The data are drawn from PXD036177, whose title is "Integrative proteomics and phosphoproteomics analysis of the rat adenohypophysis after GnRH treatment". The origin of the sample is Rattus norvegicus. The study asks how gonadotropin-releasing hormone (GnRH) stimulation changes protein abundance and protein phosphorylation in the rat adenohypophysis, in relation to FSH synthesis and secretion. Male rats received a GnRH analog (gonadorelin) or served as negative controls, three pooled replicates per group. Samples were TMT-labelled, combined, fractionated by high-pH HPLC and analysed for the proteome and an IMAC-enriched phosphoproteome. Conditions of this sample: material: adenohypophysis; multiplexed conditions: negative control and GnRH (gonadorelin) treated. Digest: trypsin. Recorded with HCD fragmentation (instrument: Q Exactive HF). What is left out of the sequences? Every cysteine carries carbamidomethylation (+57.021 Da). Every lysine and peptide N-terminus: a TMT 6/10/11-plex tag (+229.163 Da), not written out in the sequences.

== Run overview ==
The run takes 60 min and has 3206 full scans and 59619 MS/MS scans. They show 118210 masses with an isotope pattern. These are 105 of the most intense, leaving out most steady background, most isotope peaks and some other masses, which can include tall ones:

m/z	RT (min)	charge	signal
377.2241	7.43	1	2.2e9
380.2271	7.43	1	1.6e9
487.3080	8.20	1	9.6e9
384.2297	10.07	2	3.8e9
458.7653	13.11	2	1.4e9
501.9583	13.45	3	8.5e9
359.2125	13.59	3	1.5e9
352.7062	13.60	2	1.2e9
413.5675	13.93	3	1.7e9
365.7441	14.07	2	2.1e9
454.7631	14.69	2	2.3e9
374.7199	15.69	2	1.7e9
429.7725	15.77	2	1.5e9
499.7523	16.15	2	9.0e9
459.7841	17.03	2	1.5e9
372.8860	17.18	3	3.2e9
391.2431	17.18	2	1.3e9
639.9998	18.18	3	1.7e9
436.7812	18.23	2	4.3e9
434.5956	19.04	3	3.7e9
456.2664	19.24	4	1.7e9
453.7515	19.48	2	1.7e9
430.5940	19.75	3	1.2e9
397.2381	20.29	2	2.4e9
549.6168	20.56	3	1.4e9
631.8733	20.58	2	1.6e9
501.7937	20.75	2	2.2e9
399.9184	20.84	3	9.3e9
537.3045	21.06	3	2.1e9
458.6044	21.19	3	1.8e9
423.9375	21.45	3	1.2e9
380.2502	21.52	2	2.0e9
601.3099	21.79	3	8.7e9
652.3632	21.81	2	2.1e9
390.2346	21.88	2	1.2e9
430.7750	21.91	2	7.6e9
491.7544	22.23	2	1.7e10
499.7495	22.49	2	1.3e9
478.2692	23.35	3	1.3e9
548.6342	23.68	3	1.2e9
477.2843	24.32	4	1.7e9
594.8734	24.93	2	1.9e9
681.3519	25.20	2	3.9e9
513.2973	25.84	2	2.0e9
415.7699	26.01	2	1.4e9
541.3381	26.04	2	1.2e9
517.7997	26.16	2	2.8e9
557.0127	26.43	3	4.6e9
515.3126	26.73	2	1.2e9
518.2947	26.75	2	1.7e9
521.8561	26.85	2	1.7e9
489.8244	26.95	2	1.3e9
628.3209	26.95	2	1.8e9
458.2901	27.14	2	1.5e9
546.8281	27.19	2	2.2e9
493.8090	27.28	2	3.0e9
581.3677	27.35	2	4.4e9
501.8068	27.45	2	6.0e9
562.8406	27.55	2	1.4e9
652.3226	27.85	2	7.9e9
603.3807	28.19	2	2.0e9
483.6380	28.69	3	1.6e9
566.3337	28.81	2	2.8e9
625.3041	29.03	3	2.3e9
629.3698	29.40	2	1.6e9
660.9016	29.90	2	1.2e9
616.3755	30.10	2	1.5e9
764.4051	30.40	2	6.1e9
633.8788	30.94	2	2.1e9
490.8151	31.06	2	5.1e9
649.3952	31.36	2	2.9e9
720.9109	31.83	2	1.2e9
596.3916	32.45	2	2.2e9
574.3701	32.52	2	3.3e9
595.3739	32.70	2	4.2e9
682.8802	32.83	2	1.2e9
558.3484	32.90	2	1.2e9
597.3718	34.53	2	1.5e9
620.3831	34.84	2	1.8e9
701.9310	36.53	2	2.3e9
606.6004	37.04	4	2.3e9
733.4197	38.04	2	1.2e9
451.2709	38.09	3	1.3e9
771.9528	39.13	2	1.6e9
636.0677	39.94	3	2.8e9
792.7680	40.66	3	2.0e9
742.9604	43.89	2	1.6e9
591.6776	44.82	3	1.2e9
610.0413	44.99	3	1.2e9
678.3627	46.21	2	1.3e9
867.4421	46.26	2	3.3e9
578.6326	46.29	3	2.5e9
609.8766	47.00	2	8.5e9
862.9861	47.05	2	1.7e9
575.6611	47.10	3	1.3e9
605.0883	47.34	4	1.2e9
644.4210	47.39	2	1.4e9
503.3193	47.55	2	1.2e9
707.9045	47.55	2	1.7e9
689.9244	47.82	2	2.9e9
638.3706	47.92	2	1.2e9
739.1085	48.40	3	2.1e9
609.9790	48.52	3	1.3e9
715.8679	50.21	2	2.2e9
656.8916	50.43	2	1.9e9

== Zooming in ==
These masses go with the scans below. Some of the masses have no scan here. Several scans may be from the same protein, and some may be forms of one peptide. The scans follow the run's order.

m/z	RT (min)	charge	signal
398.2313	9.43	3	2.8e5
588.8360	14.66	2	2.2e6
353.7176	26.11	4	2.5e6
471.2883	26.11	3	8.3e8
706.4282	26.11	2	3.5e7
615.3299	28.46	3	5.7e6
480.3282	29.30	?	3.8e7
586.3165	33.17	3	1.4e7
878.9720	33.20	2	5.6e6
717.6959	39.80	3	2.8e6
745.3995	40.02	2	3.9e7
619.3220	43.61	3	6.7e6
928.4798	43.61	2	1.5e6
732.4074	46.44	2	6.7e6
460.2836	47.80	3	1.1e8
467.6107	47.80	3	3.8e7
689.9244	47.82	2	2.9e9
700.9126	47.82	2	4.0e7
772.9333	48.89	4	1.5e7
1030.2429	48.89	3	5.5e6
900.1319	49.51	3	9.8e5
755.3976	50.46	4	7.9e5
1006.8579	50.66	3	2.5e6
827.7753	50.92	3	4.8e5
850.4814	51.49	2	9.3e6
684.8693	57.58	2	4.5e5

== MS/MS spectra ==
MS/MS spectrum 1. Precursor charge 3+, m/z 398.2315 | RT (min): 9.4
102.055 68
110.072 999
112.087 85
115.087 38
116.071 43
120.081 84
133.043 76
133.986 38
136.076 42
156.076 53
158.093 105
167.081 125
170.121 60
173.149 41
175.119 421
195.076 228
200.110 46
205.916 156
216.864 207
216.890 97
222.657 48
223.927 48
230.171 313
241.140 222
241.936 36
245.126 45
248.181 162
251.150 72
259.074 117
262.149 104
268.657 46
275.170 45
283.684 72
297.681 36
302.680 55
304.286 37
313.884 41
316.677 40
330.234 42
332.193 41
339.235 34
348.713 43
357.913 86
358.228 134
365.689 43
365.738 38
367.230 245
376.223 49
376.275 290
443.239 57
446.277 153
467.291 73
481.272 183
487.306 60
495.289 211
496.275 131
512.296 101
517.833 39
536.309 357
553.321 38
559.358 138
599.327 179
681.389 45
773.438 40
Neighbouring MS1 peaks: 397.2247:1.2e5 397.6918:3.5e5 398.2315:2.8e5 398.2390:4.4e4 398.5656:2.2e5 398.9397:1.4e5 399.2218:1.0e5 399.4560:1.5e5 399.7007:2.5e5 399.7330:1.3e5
Matched peaks:
  110.072 imm(H)
  112.087 imm(R-NH3)
  158.093 y1-NH3
  175.119 y1
  200.110 y3(2+)
  230.171 cleaved tag
  241.140 b2(2+)
  245.126 y2-NH3
  262.149 y2
  297.681 b3(2+)
  332.193 b4-H2O(2+)
  339.235 a1
  367.230 b1
  481.272 b2
  512.296 y4
  599.327 y5
  681.389 b4
Assignment: HNLSLHSR
Probability correct: 90%

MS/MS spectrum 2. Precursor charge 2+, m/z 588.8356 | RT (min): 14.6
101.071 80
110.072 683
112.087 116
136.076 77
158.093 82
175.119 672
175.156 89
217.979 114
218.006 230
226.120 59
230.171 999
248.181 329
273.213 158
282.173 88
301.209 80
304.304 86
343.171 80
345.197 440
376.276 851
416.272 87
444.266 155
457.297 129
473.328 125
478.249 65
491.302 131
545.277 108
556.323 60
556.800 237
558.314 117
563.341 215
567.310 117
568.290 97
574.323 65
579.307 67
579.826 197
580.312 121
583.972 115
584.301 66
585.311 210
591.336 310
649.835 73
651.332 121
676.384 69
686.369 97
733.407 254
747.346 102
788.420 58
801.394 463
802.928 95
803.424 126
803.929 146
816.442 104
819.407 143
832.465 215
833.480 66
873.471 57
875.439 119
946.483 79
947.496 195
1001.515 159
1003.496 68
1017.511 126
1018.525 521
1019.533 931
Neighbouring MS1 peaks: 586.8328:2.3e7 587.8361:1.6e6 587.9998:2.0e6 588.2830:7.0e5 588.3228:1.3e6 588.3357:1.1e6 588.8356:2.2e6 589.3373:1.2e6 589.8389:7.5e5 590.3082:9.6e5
Matched peaks:
  101.071 imm(Q)
  230.171 cleaved tag
  345.197 b1
  376.276 y1
  416.272 a2
  444.266 b2
  491.302 y2
  558.314 b4
  579.826 precursor-H2O(2+)
  676.384 y4
  686.369 b5
  733.407 y5
  801.394 b6
  832.465 y6
Assignment: DVGGQDK
Probability correct: 99%

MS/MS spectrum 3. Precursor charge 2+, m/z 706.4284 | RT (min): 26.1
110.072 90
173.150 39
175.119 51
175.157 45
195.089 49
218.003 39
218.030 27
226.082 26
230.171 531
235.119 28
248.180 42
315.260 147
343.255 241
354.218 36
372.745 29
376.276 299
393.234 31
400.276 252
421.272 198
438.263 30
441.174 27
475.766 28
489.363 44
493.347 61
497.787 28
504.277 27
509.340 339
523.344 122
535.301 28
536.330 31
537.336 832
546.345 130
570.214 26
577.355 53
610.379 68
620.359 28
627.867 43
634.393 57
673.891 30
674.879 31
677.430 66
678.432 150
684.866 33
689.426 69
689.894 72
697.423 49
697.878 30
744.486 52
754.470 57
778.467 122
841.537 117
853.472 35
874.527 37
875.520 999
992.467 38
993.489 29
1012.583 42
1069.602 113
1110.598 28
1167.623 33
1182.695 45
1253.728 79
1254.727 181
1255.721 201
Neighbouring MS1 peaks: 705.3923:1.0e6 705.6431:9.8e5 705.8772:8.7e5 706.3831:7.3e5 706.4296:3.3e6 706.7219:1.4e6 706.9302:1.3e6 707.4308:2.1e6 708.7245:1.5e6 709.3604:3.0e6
Matched peaks:
  110.072 imm(H)
  195.089 GH internal
  230.171 cleaved tag
  235.119 HP internal
  315.260 a1
  343.255 b1
  354.218 y4(2+)
  376.276 y1
  400.276 b2
  438.263 y6(2+)
  497.787 y7-H2O(2+)
  509.340 a3
  523.344 y2
  535.301 y8(2+)
  537.336 b3
  610.379 y3
  634.393 b4
  697.423 precursor-H2O(2+)
  778.467 y5
  875.520 y6
  1012.583 y7
  1069.602 y8
Assignment: IGHPAPSFK
Probability correct: 99%

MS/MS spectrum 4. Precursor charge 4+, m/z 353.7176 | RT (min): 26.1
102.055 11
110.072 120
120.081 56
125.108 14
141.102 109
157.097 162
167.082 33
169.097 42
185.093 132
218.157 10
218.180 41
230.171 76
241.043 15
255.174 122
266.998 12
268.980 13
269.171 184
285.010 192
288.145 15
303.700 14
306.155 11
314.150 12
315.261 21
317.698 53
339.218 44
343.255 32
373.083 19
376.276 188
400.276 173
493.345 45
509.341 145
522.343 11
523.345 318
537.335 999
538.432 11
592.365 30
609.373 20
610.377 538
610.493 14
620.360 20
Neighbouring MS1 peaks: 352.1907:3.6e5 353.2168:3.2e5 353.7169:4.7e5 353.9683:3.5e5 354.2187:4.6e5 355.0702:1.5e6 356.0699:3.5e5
Same neutral mass as scan 3, in a different charge state and at about the same time. The peaks in common include scan 3's b1, b2, b3, y1, y2 and y3.
Matched peaks:
  110.072 imm(H)
  120.081 imm(F)
  141.102 PA-CO internal
  157.097 PS-CO internal
  167.082 PS-H2O internal
  169.097 PA internal
  185.093 PS internal
  230.171 cleaved tag
  269.171 b3(2+)
  306.155 HPA internal
  315.261 a1
  317.698 b4(2+)
  343.255 b1
  376.276 y1
  400.276 b2
  509.341 a3
  523.345 y2
  537.335 b3
  592.365 y3-H2O
  610.377 y3
Assignment: IGHPAPSFK
Probability correct: 99%

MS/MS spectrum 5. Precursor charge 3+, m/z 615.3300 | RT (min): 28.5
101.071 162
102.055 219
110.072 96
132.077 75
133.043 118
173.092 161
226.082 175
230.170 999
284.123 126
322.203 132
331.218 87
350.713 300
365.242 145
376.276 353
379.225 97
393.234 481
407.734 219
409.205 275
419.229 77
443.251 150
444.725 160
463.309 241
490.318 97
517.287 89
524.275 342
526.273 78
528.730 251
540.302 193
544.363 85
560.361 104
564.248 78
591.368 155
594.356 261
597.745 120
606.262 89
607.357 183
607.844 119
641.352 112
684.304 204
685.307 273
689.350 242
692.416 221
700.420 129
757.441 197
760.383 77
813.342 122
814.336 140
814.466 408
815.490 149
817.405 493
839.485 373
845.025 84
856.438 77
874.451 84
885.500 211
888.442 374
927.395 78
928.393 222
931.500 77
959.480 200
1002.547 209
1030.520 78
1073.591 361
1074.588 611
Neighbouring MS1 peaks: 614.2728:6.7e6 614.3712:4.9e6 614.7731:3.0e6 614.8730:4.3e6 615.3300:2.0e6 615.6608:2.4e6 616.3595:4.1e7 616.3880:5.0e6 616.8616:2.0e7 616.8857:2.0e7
Matched peaks:
  102.055 imm(E)
  444.725 y8(2+)
  689.350 y6
  760.383 y7
  888.442 y8
  959.480 y9
  1030.520 y10
Assignment: VQDLEAAQALAQSDR
Probability correct: 90%

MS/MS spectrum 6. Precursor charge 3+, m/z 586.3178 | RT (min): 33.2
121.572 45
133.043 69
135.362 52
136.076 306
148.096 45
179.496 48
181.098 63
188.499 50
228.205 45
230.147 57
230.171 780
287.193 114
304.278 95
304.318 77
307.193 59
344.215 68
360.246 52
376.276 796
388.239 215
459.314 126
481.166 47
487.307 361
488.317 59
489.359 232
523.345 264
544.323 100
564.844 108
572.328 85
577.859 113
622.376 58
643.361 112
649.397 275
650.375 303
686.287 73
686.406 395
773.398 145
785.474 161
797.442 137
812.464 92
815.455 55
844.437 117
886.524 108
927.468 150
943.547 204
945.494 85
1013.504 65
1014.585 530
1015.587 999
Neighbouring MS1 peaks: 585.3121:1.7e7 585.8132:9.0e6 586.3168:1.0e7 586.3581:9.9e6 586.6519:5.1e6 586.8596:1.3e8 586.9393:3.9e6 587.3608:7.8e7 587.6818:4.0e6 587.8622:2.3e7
Matched peaks:
  133.043 imm(C(cam))
  136.076 imm(Y)
  230.171 cleaved tag
  344.215 b1
  376.276 y1
  489.359 y2
  544.323 b3
  649.397 y3
  773.398 b5
  812.464 y4
  844.437 b6
  927.468 b7-H2O
  945.494 b7
Assignment: NISNDATYCIK
Probability correct: 99%

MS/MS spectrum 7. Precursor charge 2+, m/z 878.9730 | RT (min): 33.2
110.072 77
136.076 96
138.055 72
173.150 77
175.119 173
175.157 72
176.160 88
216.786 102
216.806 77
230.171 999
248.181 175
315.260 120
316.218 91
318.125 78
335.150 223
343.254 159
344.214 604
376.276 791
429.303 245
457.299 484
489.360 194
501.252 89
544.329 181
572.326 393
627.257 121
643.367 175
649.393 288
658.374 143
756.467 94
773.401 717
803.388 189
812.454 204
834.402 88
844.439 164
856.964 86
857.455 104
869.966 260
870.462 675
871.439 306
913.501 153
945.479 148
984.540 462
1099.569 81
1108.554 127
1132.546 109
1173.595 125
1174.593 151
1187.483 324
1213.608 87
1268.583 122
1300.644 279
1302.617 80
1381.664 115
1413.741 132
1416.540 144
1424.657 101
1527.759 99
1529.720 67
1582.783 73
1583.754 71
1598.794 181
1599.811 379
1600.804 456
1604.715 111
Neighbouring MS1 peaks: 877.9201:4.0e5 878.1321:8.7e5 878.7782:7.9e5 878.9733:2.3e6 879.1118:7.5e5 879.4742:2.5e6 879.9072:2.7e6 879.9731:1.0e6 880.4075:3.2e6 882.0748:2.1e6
Same neutral mass as scan 6, in a different charge state and at about the same time. Shared peaks include scan 6's b3, b5, b6, b7, y1, y2, y3 and y4.
Matched peaks:
  136.076 imm(Y)
  230.171 cleaved tag
  316.218 a1
  344.214 b1
  376.276 y1
  429.303 a2
  457.299 b2
  489.360 y2
  544.329 b3
  649.393 y3
  658.374 b4
  773.401 b5
  812.454 y4
  844.439 b6
  869.966 precursor-H2O(2+)
  870.462 precursor-NH3(2+)
  913.501 y5
  945.479 b7
  984.540 y6
  1099.569 y7
  1108.554 b8
  1213.608 y8
  1268.583 b9
  1300.644 y9
  1381.664 b10
  1413.741 y10
Assignment: NISNDATYCIK
Probability correct: 99%
Looks chimeric with: INDALSCEYECR, 2+, precursor 879.91. Ions: y1 175.119, y2 335.150, b3 572.326, y4 627.257, b4 643.367, b8 1132.546, y9 1187.483, b10 1424.657

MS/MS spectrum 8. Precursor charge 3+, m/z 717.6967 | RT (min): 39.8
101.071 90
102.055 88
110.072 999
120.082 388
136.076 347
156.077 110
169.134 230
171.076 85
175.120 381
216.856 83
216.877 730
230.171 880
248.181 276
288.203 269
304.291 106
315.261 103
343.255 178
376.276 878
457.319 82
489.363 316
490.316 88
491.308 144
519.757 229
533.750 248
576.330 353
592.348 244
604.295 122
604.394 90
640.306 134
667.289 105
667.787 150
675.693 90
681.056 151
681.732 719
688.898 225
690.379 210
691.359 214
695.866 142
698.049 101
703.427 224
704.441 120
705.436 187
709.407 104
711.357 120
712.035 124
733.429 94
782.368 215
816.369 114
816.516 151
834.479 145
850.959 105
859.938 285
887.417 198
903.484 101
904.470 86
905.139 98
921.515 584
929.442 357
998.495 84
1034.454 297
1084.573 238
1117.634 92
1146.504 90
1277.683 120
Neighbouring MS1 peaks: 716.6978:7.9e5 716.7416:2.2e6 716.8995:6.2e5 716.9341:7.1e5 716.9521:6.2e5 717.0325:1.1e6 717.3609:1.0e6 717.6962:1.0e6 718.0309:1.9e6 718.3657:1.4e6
Matched peaks:
  101.071 imm(Q)
  102.055 imm(E)
  230.171 cleaved tag
  376.276 y1
  491.308 y2
  592.348 y3
  604.295 b3
  705.436 y4
  816.369 b5
  834.479 y5
  887.417 b6
  904.470 y6-NH3
  921.515 y6
  1034.454 b7
  1117.634 y8
Assignment: QDMPN(deam)AM(ox)PVSELTDK
Probability correct: 95%

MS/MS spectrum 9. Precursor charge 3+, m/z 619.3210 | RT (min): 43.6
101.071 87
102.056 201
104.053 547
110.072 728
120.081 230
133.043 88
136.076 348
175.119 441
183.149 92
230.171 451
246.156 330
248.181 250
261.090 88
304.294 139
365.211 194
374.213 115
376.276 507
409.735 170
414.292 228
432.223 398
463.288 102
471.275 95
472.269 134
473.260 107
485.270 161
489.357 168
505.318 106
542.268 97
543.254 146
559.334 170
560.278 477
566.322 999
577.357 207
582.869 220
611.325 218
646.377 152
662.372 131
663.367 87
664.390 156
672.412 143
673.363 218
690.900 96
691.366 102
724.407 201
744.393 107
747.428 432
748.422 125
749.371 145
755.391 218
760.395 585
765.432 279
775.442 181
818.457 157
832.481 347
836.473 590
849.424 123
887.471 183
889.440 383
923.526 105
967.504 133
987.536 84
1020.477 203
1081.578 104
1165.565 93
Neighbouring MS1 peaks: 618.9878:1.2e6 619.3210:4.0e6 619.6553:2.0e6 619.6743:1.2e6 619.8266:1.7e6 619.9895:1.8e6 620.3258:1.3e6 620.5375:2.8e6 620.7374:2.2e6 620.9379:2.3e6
Matched peaks:
  101.071 imm(Q)
  102.056 imm(E)
  104.053 imm(M)
  136.076 imm(Y)
  175.119 y1
  230.171 cleaved tag
  246.156 y2
  261.090 ME internal
  414.292 b2
  432.223 y4
  542.268 y5-H2O
  543.254 y5-NH3
  560.278 y5
  577.357 b3
  646.377 b4-H2O
  664.390 b4
  673.363 y6
  747.428 b5-H2O
  760.395 y7
  765.432 b5
  818.457 b6-H2O
  836.473 b6
  889.440 y8
  967.504 b7
  1020.477 y9
  1165.565 b9-H2O
Assignment: ALYSTAMESIQGEAR
Probability correct: 99%

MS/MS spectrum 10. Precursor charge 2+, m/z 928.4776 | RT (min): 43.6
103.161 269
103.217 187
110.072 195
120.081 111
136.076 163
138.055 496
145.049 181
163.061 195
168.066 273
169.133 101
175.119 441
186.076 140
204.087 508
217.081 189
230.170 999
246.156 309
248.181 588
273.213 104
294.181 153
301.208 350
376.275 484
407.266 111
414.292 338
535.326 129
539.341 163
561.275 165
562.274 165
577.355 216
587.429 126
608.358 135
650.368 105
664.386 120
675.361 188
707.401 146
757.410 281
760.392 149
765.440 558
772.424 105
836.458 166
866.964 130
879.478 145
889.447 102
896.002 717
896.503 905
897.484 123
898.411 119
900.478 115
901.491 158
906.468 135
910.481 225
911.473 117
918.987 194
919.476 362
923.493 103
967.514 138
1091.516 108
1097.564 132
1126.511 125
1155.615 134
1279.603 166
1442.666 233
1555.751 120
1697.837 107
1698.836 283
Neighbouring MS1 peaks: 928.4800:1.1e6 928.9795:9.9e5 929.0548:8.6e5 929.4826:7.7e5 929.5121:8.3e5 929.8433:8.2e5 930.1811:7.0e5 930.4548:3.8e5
The same neutral mass as scan 9, at another charge and at about the same time. Recurring here: that scan's b4, b5, b6, b7, y1, y2, y7 and y8.
Matched peaks:
  136.076 imm(Y)
  175.119 y1
  230.170 cleaved tag
  246.156 y2
  273.213 a1
  301.208 b1
  414.292 b2
  577.355 b3
  664.386 b4
  760.392 y7
  765.440 b5
  836.458 b6
  889.447 y8
  919.476 precursor-H2O(2+)
  967.514 b7
  1091.516 y10
  1279.603 y12
  1442.666 y13
  1555.751 y14
Assignment: ALYSTAMESIQGEAR
Probability correct: 99%

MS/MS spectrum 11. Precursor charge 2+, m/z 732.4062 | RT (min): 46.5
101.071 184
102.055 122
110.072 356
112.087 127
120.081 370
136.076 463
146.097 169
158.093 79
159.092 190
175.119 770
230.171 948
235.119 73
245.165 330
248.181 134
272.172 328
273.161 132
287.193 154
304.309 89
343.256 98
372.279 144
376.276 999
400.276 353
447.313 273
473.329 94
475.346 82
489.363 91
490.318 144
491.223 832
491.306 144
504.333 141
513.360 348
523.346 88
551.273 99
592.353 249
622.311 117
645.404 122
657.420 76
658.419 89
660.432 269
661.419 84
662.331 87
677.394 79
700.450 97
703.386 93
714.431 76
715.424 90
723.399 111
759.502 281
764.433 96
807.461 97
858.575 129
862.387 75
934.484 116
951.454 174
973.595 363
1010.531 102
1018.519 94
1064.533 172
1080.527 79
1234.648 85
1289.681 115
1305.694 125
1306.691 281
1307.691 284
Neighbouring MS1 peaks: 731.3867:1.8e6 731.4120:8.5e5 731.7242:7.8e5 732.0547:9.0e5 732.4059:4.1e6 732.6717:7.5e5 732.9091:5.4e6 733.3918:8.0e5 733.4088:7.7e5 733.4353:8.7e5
Matched peaks:
  112.087 imm(R-NH3)
  120.081 imm(F)
  158.093 y1-NH3
  175.119 y1
  230.171 cleaved tag
  287.193 b1
  372.279 a2
  400.276 b2
  491.223 y4
  513.360 b3
  660.432 b4
  723.399 precursor-H2O(2+)
  759.502 b5
  858.575 b6
  951.454 y8
  973.595 b7
  1064.533 y9
  1289.681 b10
Assignment: GLIFVVDSNDR
Probability correct: 99%

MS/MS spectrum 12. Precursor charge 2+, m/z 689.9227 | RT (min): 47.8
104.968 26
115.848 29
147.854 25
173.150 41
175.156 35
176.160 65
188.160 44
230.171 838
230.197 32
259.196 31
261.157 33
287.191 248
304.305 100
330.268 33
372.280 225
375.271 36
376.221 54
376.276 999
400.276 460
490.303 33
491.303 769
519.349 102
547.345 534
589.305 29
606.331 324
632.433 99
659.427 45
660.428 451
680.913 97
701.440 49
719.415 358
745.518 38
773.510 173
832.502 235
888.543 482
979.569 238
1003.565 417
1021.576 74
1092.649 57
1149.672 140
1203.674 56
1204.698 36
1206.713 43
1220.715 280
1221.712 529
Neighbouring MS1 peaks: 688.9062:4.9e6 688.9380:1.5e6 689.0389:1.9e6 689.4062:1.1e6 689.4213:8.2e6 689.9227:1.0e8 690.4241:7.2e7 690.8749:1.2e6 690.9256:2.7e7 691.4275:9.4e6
Matched peaks:
  230.171 cleaved tag
  259.196 a1
  287.191 b1
  372.280 a2
  376.276 y1
  400.276 b2
  491.303 y2
  519.349 a3
  547.345 b3
  589.305 y3-NH3
  606.331 y3
  632.433 a4
  660.428 b4
  680.913 precursor-H2O(2+)
  719.415 y4
  745.518 a5
  773.510 b5
  832.502 y5
  888.543 b6
  979.569 y6
  1003.565 b7
  1092.649 y7
Assignment: GLFIIDDK
Probability correct: 90%
Competing matches: GLFLIDDK (prob. 10%)
Leucine and isoleucine cannot be told apart here.

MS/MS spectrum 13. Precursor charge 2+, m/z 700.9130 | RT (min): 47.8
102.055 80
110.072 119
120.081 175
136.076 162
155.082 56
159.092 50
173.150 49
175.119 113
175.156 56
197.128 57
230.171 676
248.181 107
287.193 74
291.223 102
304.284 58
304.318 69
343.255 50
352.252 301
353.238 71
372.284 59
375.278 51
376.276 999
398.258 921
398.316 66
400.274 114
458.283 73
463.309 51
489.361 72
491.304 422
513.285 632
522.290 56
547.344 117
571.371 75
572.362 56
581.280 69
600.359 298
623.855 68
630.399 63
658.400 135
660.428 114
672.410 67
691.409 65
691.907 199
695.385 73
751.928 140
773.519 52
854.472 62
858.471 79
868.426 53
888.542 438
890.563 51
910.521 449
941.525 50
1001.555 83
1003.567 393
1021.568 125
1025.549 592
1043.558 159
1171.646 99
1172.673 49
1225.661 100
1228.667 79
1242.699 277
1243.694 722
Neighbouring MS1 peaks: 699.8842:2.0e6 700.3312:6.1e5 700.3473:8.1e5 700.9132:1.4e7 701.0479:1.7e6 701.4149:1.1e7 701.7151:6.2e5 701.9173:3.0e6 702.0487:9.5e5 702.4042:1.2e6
Relative to scan 12, the neutral mass is about 21.98 Da heavier. Recurring here: that scan's b1, b2, b3, b4, b5, b6 and y1. Shifted by that mass: that scan's b7 to 1025.549, y2 to 513.285, y5 to 854.472, y6 to 1001.555.
Matched peaks:
  120.081 imm(F)
  230.171 cleaved tag
  287.193 b1
  372.284 a2
  376.276 y1
  400.274 b2
  513.285 y2
  547.344 b3
  660.428 b4
  691.907 precursor-H2O(2+)
  773.519 b5
  854.472 y5
  888.542 b6
  1001.555 y6
  1025.549 b7
Assignment: GLFIIDDK, carrying a sodium ion in place of a proton (+21.982 Da) at an undetermined site
Probability correct: 60%
Competing matches: GLFLIDDK and a sodium ion in place of a proton (+21.982 Da), position not fixed by the fragments (prob. 30%)
Leucine and isoleucine cannot be told apart here.

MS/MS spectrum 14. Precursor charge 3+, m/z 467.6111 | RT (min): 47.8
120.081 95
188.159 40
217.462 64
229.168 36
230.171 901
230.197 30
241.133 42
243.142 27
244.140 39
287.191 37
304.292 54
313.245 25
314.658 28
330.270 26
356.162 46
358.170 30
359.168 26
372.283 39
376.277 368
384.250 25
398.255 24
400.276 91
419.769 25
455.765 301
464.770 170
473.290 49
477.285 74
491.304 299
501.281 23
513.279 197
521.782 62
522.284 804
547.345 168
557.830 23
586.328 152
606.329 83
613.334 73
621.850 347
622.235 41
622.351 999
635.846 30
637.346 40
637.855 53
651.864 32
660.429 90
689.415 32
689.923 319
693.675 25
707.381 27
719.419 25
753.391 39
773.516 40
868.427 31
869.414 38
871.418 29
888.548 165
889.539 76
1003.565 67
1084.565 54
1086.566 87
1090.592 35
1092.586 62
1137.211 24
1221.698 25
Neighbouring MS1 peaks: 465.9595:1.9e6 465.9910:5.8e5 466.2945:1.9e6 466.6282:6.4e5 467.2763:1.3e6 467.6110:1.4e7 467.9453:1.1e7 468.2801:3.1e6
Relative to scan 12, the neutral mass is about 21.98 Da heavier. Shared peaks include scan 12's b1, b2, b3, b4, b5, y1 and y2.
Matched peaks:
  120.081 imm(F)
  230.171 cleaved tag
  287.191 b1
  314.658 y3(2+)
  372.283 a2
  376.277 y1
  400.276 b2
  473.290 y2-H2O
  491.304 y2
  501.281 y6(2+)
  547.345 b3
  660.429 b4
  773.516 b5
Assignment: GLFIIDDK with a sodium ion in place of a proton (+21.982 Da); the site is not settled
Probability correct: 60%
Competing matches: GLFLIDDK and a sodium ion in place of a proton (+21.982 Da), position not fixed by the fragments (prob. 30%)
Leucine and isoleucine cannot be told apart here.

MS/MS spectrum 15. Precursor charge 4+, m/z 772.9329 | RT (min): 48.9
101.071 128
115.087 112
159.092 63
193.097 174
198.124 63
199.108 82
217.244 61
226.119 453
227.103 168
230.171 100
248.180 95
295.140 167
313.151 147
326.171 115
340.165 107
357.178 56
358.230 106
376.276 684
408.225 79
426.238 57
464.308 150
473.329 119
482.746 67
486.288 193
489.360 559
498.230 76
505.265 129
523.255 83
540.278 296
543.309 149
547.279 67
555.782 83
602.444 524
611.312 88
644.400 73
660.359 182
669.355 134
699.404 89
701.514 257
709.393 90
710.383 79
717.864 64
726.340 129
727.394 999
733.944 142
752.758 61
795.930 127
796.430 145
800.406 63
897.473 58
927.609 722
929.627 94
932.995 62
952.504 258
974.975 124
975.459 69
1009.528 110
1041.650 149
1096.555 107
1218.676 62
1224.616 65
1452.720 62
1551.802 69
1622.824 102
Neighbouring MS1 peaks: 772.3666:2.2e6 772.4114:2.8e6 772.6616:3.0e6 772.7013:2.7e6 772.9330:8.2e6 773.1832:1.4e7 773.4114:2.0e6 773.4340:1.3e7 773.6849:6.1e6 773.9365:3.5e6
Matched peaks:
  101.071 imm(Q)
  198.124 PQ-CO internal
  199.108 PE-CO internal
  226.119 PQ internal
  227.103 PE internal
  230.171 cleaved tag
  295.140 SPQ-H2O internal
  313.151 SPQ internal
  326.171 PEV internal
  357.178 QLD internal
  358.230 b1
  376.276 y1
  426.238 PQSL internal
  464.308 y6(2+)
  486.288 b2
  489.360 y2
  498.230 PQGSQ internal
  540.278 PQSLN internal
  543.309 b3
  602.444 y3
  611.312 PQGSQL internal
  699.404 a5
  701.514 y4
  727.394 b5
  733.944 y11(2+)
  927.609 y6
  952.504 b7
  1009.528 b8
  1041.650 y7
  1096.555 b9
  1224.616 b10
  1452.720 b12
  1551.802 b13
  1622.824 b14
Assignment: QQGPSPQGSQLDVAPQSLNPEVLLK
Probability correct: 99%

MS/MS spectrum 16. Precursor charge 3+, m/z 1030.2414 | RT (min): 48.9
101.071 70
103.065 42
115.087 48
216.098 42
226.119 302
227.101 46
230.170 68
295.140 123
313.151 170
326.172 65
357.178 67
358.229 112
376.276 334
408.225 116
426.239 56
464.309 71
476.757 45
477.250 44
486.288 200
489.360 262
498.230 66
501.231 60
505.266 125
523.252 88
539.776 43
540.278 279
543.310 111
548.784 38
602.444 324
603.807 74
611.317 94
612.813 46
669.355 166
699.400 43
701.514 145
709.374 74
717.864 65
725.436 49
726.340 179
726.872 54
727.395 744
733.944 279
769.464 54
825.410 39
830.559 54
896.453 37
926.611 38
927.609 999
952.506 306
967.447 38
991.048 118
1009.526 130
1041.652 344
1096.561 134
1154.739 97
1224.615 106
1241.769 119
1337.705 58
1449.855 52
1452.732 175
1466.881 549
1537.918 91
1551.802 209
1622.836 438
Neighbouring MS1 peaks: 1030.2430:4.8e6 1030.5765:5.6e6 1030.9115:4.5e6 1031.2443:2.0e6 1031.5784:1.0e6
Same neutral mass as scan 15, in a different charge state and at about the same time. Recurring here: that scan's y1, y2, y3, y4, y6, y6(2+), y7 and y11(2+).
Matched peaks:
  101.071 imm(Q)
  216.098 SQ internal
  226.119 PQ internal
  227.101 PE internal
  230.170 cleaved tag
  295.140 SPQ-H2O internal
  313.151 SPQ internal
  326.172 PEV internal
  357.178 QLD internal
  358.229 b1
  376.276 y1
  426.239 PQSL internal
  464.309 y6(2+)
  486.288 b2
  489.360 y2
  498.230 PQGSQ internal
  540.278 PQSLN internal
  543.310 b3
  602.444 y3
  611.317 PQGSQL internal
  699.400 a5
  701.514 y4
  725.436 y11-NH3(2+)
  727.395 b5
  733.944 y11(2+)
  769.464 y12(2+)
  830.559 y5
  927.609 y6
  952.506 b7
  1009.526 b8
  1041.652 y7
  1096.561 b9
  1154.739 y8
  1224.615 b10
  1241.769 y9
  1337.705 b11
  1449.855 y11-NH3
  1452.732 b12
  1466.881 y11
  1537.918 y12
  1551.802 b13
  1622.836 b14
Assignment: QQGPSPQGSQLDVAPQSLNPEVLLK
Probability correct: 99%

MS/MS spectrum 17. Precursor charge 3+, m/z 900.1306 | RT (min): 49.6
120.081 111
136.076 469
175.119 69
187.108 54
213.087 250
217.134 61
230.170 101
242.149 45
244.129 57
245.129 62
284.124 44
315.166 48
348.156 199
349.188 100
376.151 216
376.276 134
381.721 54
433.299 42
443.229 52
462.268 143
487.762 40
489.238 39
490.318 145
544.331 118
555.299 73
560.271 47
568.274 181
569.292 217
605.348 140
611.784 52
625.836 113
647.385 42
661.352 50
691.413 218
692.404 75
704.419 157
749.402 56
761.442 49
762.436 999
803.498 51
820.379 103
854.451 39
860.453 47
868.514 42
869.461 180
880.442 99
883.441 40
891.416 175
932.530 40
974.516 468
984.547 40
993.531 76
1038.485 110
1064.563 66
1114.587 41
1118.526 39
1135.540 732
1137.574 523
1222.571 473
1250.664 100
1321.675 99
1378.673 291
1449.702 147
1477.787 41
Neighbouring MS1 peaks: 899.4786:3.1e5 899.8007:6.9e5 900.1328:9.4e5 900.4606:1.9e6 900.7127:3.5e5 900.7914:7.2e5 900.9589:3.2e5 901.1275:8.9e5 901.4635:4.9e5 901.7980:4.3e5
Matched peaks:
  136.076 imm(Y)
  230.170 cleaved tag
  376.276 y1
  433.299 y2
  490.318 y3
  605.348 y4
  704.419 y5
  749.402 b4
  803.498 y6
  880.442 b5
  932.530 y7
  993.531 b6
  1064.563 b7
Assignment: QDYLMLATLDENEEVVDGGK isolated at M+1
Probability correct: 98%

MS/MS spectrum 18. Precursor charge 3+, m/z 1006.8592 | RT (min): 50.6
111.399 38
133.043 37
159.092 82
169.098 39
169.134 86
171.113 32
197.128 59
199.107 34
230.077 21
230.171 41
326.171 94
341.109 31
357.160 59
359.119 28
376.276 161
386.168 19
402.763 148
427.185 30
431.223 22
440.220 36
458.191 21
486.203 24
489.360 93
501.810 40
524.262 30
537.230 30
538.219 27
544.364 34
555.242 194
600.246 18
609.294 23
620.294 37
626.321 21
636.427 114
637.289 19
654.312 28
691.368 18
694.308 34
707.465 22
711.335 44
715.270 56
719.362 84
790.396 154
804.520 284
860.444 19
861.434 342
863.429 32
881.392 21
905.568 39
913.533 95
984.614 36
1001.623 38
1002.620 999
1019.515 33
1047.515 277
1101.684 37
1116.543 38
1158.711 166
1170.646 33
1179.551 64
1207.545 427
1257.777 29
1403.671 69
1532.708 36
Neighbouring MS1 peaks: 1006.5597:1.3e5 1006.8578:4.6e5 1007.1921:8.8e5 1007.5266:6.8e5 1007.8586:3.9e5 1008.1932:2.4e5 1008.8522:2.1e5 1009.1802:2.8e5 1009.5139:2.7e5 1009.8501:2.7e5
Matched peaks:
  133.043 imm(C(cam))
  159.092 imm(W)
  169.098 PA internal
  169.134 PV-CO internal
  171.113 VA internal
  197.128 PV internal
  199.107 PT internal
  230.077 ND internal
  230.171 cleaved tag
  326.171 PVE internal
  341.109 END-H2O internal
  357.160 CPV internal
  359.119 END internal
  376.276 y1
  386.168 NDVG internal
  402.763 y5(2+)
  458.191 VEND internal
  486.203 CPVE internal
  489.360 y2
  501.810 y7(2+)
  555.242 PVEND internal
  620.294 b3
  636.427 y3
  654.312 PVENDV internal
  691.368 a4
  707.465 y4
  719.362 b4
  790.396 b5
  804.520 y5
  861.434 b6
  905.568 y6
  984.614 y7-H2O
  1002.620 y7
  1019.515 a7
  1047.515 b7
  1101.684 y8
  1158.711 y9
  1179.551 a8
  1207.545 b8
  1257.777 y10
  1403.671 b10
  1532.708 b11
Assignment: TCEVAAWCPVENDVGVPTPAFLK
Probability correct: 99%

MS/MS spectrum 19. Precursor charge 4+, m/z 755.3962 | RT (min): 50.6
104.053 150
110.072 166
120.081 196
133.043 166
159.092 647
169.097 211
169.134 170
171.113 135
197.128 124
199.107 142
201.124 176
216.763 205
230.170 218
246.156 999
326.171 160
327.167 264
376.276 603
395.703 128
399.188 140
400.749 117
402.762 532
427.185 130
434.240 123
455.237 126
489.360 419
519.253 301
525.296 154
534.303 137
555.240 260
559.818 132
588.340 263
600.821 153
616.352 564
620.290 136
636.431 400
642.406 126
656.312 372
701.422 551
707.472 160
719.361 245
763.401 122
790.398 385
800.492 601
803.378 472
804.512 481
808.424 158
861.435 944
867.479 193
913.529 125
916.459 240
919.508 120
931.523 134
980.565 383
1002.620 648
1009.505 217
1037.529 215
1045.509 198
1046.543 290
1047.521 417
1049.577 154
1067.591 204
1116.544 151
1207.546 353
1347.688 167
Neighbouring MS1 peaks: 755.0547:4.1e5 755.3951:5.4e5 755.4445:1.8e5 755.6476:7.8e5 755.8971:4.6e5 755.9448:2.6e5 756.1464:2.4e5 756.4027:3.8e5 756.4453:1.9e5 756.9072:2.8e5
The same neutral mass as scan 18, at another charge and at about the same time. Recurring here: scan 18's b8, y1, y2, y3, y4, y5, y5(2+) and y7.
Matched peaks:
  120.081 imm(F)
  133.043 imm(C(cam))
  159.092 imm(W)
  230.170 cleaved tag
  326.171 PVE internal
  376.276 y1
  402.762 y5(2+)
  489.360 y2
  555.240 PVEND internal
  620.290 b3
  636.431 y3
  707.472 y4
  719.361 b4
  790.398 b5
  804.512 y5
  861.435 b6
  1002.620 y7
  1047.521 b7
  1207.546 b8
Assignment: TCEVAAWCPVENDVGVPTPAFLK
Probability correct: 99%

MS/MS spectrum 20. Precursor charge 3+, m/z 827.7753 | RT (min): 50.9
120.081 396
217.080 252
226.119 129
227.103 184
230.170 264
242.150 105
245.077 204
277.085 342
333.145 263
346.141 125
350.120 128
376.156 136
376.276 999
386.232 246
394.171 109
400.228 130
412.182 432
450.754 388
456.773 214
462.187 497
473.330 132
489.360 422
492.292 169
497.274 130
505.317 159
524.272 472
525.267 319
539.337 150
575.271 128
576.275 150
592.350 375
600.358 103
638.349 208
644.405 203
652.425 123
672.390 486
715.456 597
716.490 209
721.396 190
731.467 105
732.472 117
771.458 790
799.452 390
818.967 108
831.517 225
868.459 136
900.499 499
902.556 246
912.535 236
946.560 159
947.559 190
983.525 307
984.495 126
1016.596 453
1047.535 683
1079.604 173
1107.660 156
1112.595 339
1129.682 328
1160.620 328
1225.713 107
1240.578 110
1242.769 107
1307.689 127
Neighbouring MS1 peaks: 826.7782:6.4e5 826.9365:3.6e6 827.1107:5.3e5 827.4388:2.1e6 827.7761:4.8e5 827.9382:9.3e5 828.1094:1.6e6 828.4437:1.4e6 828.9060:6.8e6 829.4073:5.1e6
Matched peaks: -
Assignment: no reliable match

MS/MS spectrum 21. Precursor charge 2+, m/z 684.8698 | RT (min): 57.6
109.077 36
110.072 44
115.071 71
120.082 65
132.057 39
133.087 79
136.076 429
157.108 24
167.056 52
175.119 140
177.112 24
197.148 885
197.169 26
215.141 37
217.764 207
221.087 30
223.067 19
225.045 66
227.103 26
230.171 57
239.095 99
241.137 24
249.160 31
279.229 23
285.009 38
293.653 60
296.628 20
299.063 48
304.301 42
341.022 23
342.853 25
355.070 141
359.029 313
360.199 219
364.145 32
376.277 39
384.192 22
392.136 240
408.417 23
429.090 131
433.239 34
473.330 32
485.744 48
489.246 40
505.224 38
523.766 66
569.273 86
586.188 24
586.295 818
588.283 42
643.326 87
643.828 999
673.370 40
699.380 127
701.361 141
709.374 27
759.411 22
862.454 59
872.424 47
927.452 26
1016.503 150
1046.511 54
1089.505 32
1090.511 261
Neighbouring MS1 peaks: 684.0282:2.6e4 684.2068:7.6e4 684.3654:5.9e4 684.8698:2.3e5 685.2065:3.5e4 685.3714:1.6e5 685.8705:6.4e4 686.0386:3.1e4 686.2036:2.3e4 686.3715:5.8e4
Matched peaks: -
Assignment: no confident match

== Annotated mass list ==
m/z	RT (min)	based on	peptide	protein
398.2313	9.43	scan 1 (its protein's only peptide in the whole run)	HNLSLHSR	Foxo3 (rests on one peptide)
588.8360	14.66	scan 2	DVGGQDK	Arf5 (or a close relative)
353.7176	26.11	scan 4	IGHPAPSFK	Prdx1
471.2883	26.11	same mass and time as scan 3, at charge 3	IGHPAPSFK	Prdx1
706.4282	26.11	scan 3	IGHPAPSFK	Prdx1
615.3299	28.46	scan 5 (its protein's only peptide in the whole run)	VQDLEAAQALAQSDR	Myo5b (rests on one peptide)
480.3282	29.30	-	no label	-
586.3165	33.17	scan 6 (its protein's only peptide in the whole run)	NISNDATYCIK	Lactb2 (rests on one peptide)
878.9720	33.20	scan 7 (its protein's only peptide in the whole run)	NISNDATYCIK	Lactb2 (rests on one peptide)
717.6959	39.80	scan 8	QDMPN(deam)AM(ox)PVSELTDK	Arf5
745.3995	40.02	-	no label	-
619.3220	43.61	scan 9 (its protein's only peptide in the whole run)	ALYSTAMESIQGEAR	Pip5k1a (rests on one peptide)
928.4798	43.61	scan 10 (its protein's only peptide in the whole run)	ALYSTAMESIQGEAR	Pip5k1a (rests on one peptide)
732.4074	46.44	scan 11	GLIFVVDSNDR	Arf5 (or a close relative)
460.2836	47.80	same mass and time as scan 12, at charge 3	GLFIIDDK	Prdx1 (or a close relative)
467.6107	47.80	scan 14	GLFIIDDK plus a sodium ion in place of a proton (+21.982 Da), site not determined (I or L uncertain)	Prdx1 (or a close relative)
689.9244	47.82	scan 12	GLFIIDDK	Prdx1 (or a close relative)
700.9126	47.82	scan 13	GLFIIDDK plus a sodium ion in place of a proton (+21.982 Da), site not determined (I or L uncertain)	Prdx1 (or a close relative)
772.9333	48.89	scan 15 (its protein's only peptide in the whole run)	QQGPSPQGSQLDVAPQSLNPEVLLK	Bcl2l13 (rests on one peptide)
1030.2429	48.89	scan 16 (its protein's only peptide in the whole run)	QQGPSPQGSQLDVAPQSLNPEVLLK	Bcl2l13 (rests on one peptide)
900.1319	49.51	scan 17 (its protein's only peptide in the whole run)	QDYLMLATLDENEEVVDGGK isolated at M+1	Cebpz (rests on one peptide)
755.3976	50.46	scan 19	TCEVAAWCPVENDVGVPTPAFLK	P2rx4
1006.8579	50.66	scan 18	TCEVAAWCPVENDVGVPTPAFLK	P2rx4
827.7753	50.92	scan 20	no label	-
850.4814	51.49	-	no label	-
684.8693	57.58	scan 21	no label	-

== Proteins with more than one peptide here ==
- Scans 2, 8 and 11: 3 peptides of ADP-ribosylation factor 5 (Arf5, P84083). These scans cover residues 67-73, 87-97 and 128-142 of its 180 residues. 2 of the peptides could also come from a close relative.
- Scans 3, 4, 12, 13 and 14: 2 peptides of Peroxiredoxin-1 (Prdx1, Q63716). These scans cover residues 8-16 and 129-136 of its 199 residues. 1 of the peptides could also come from a close relative.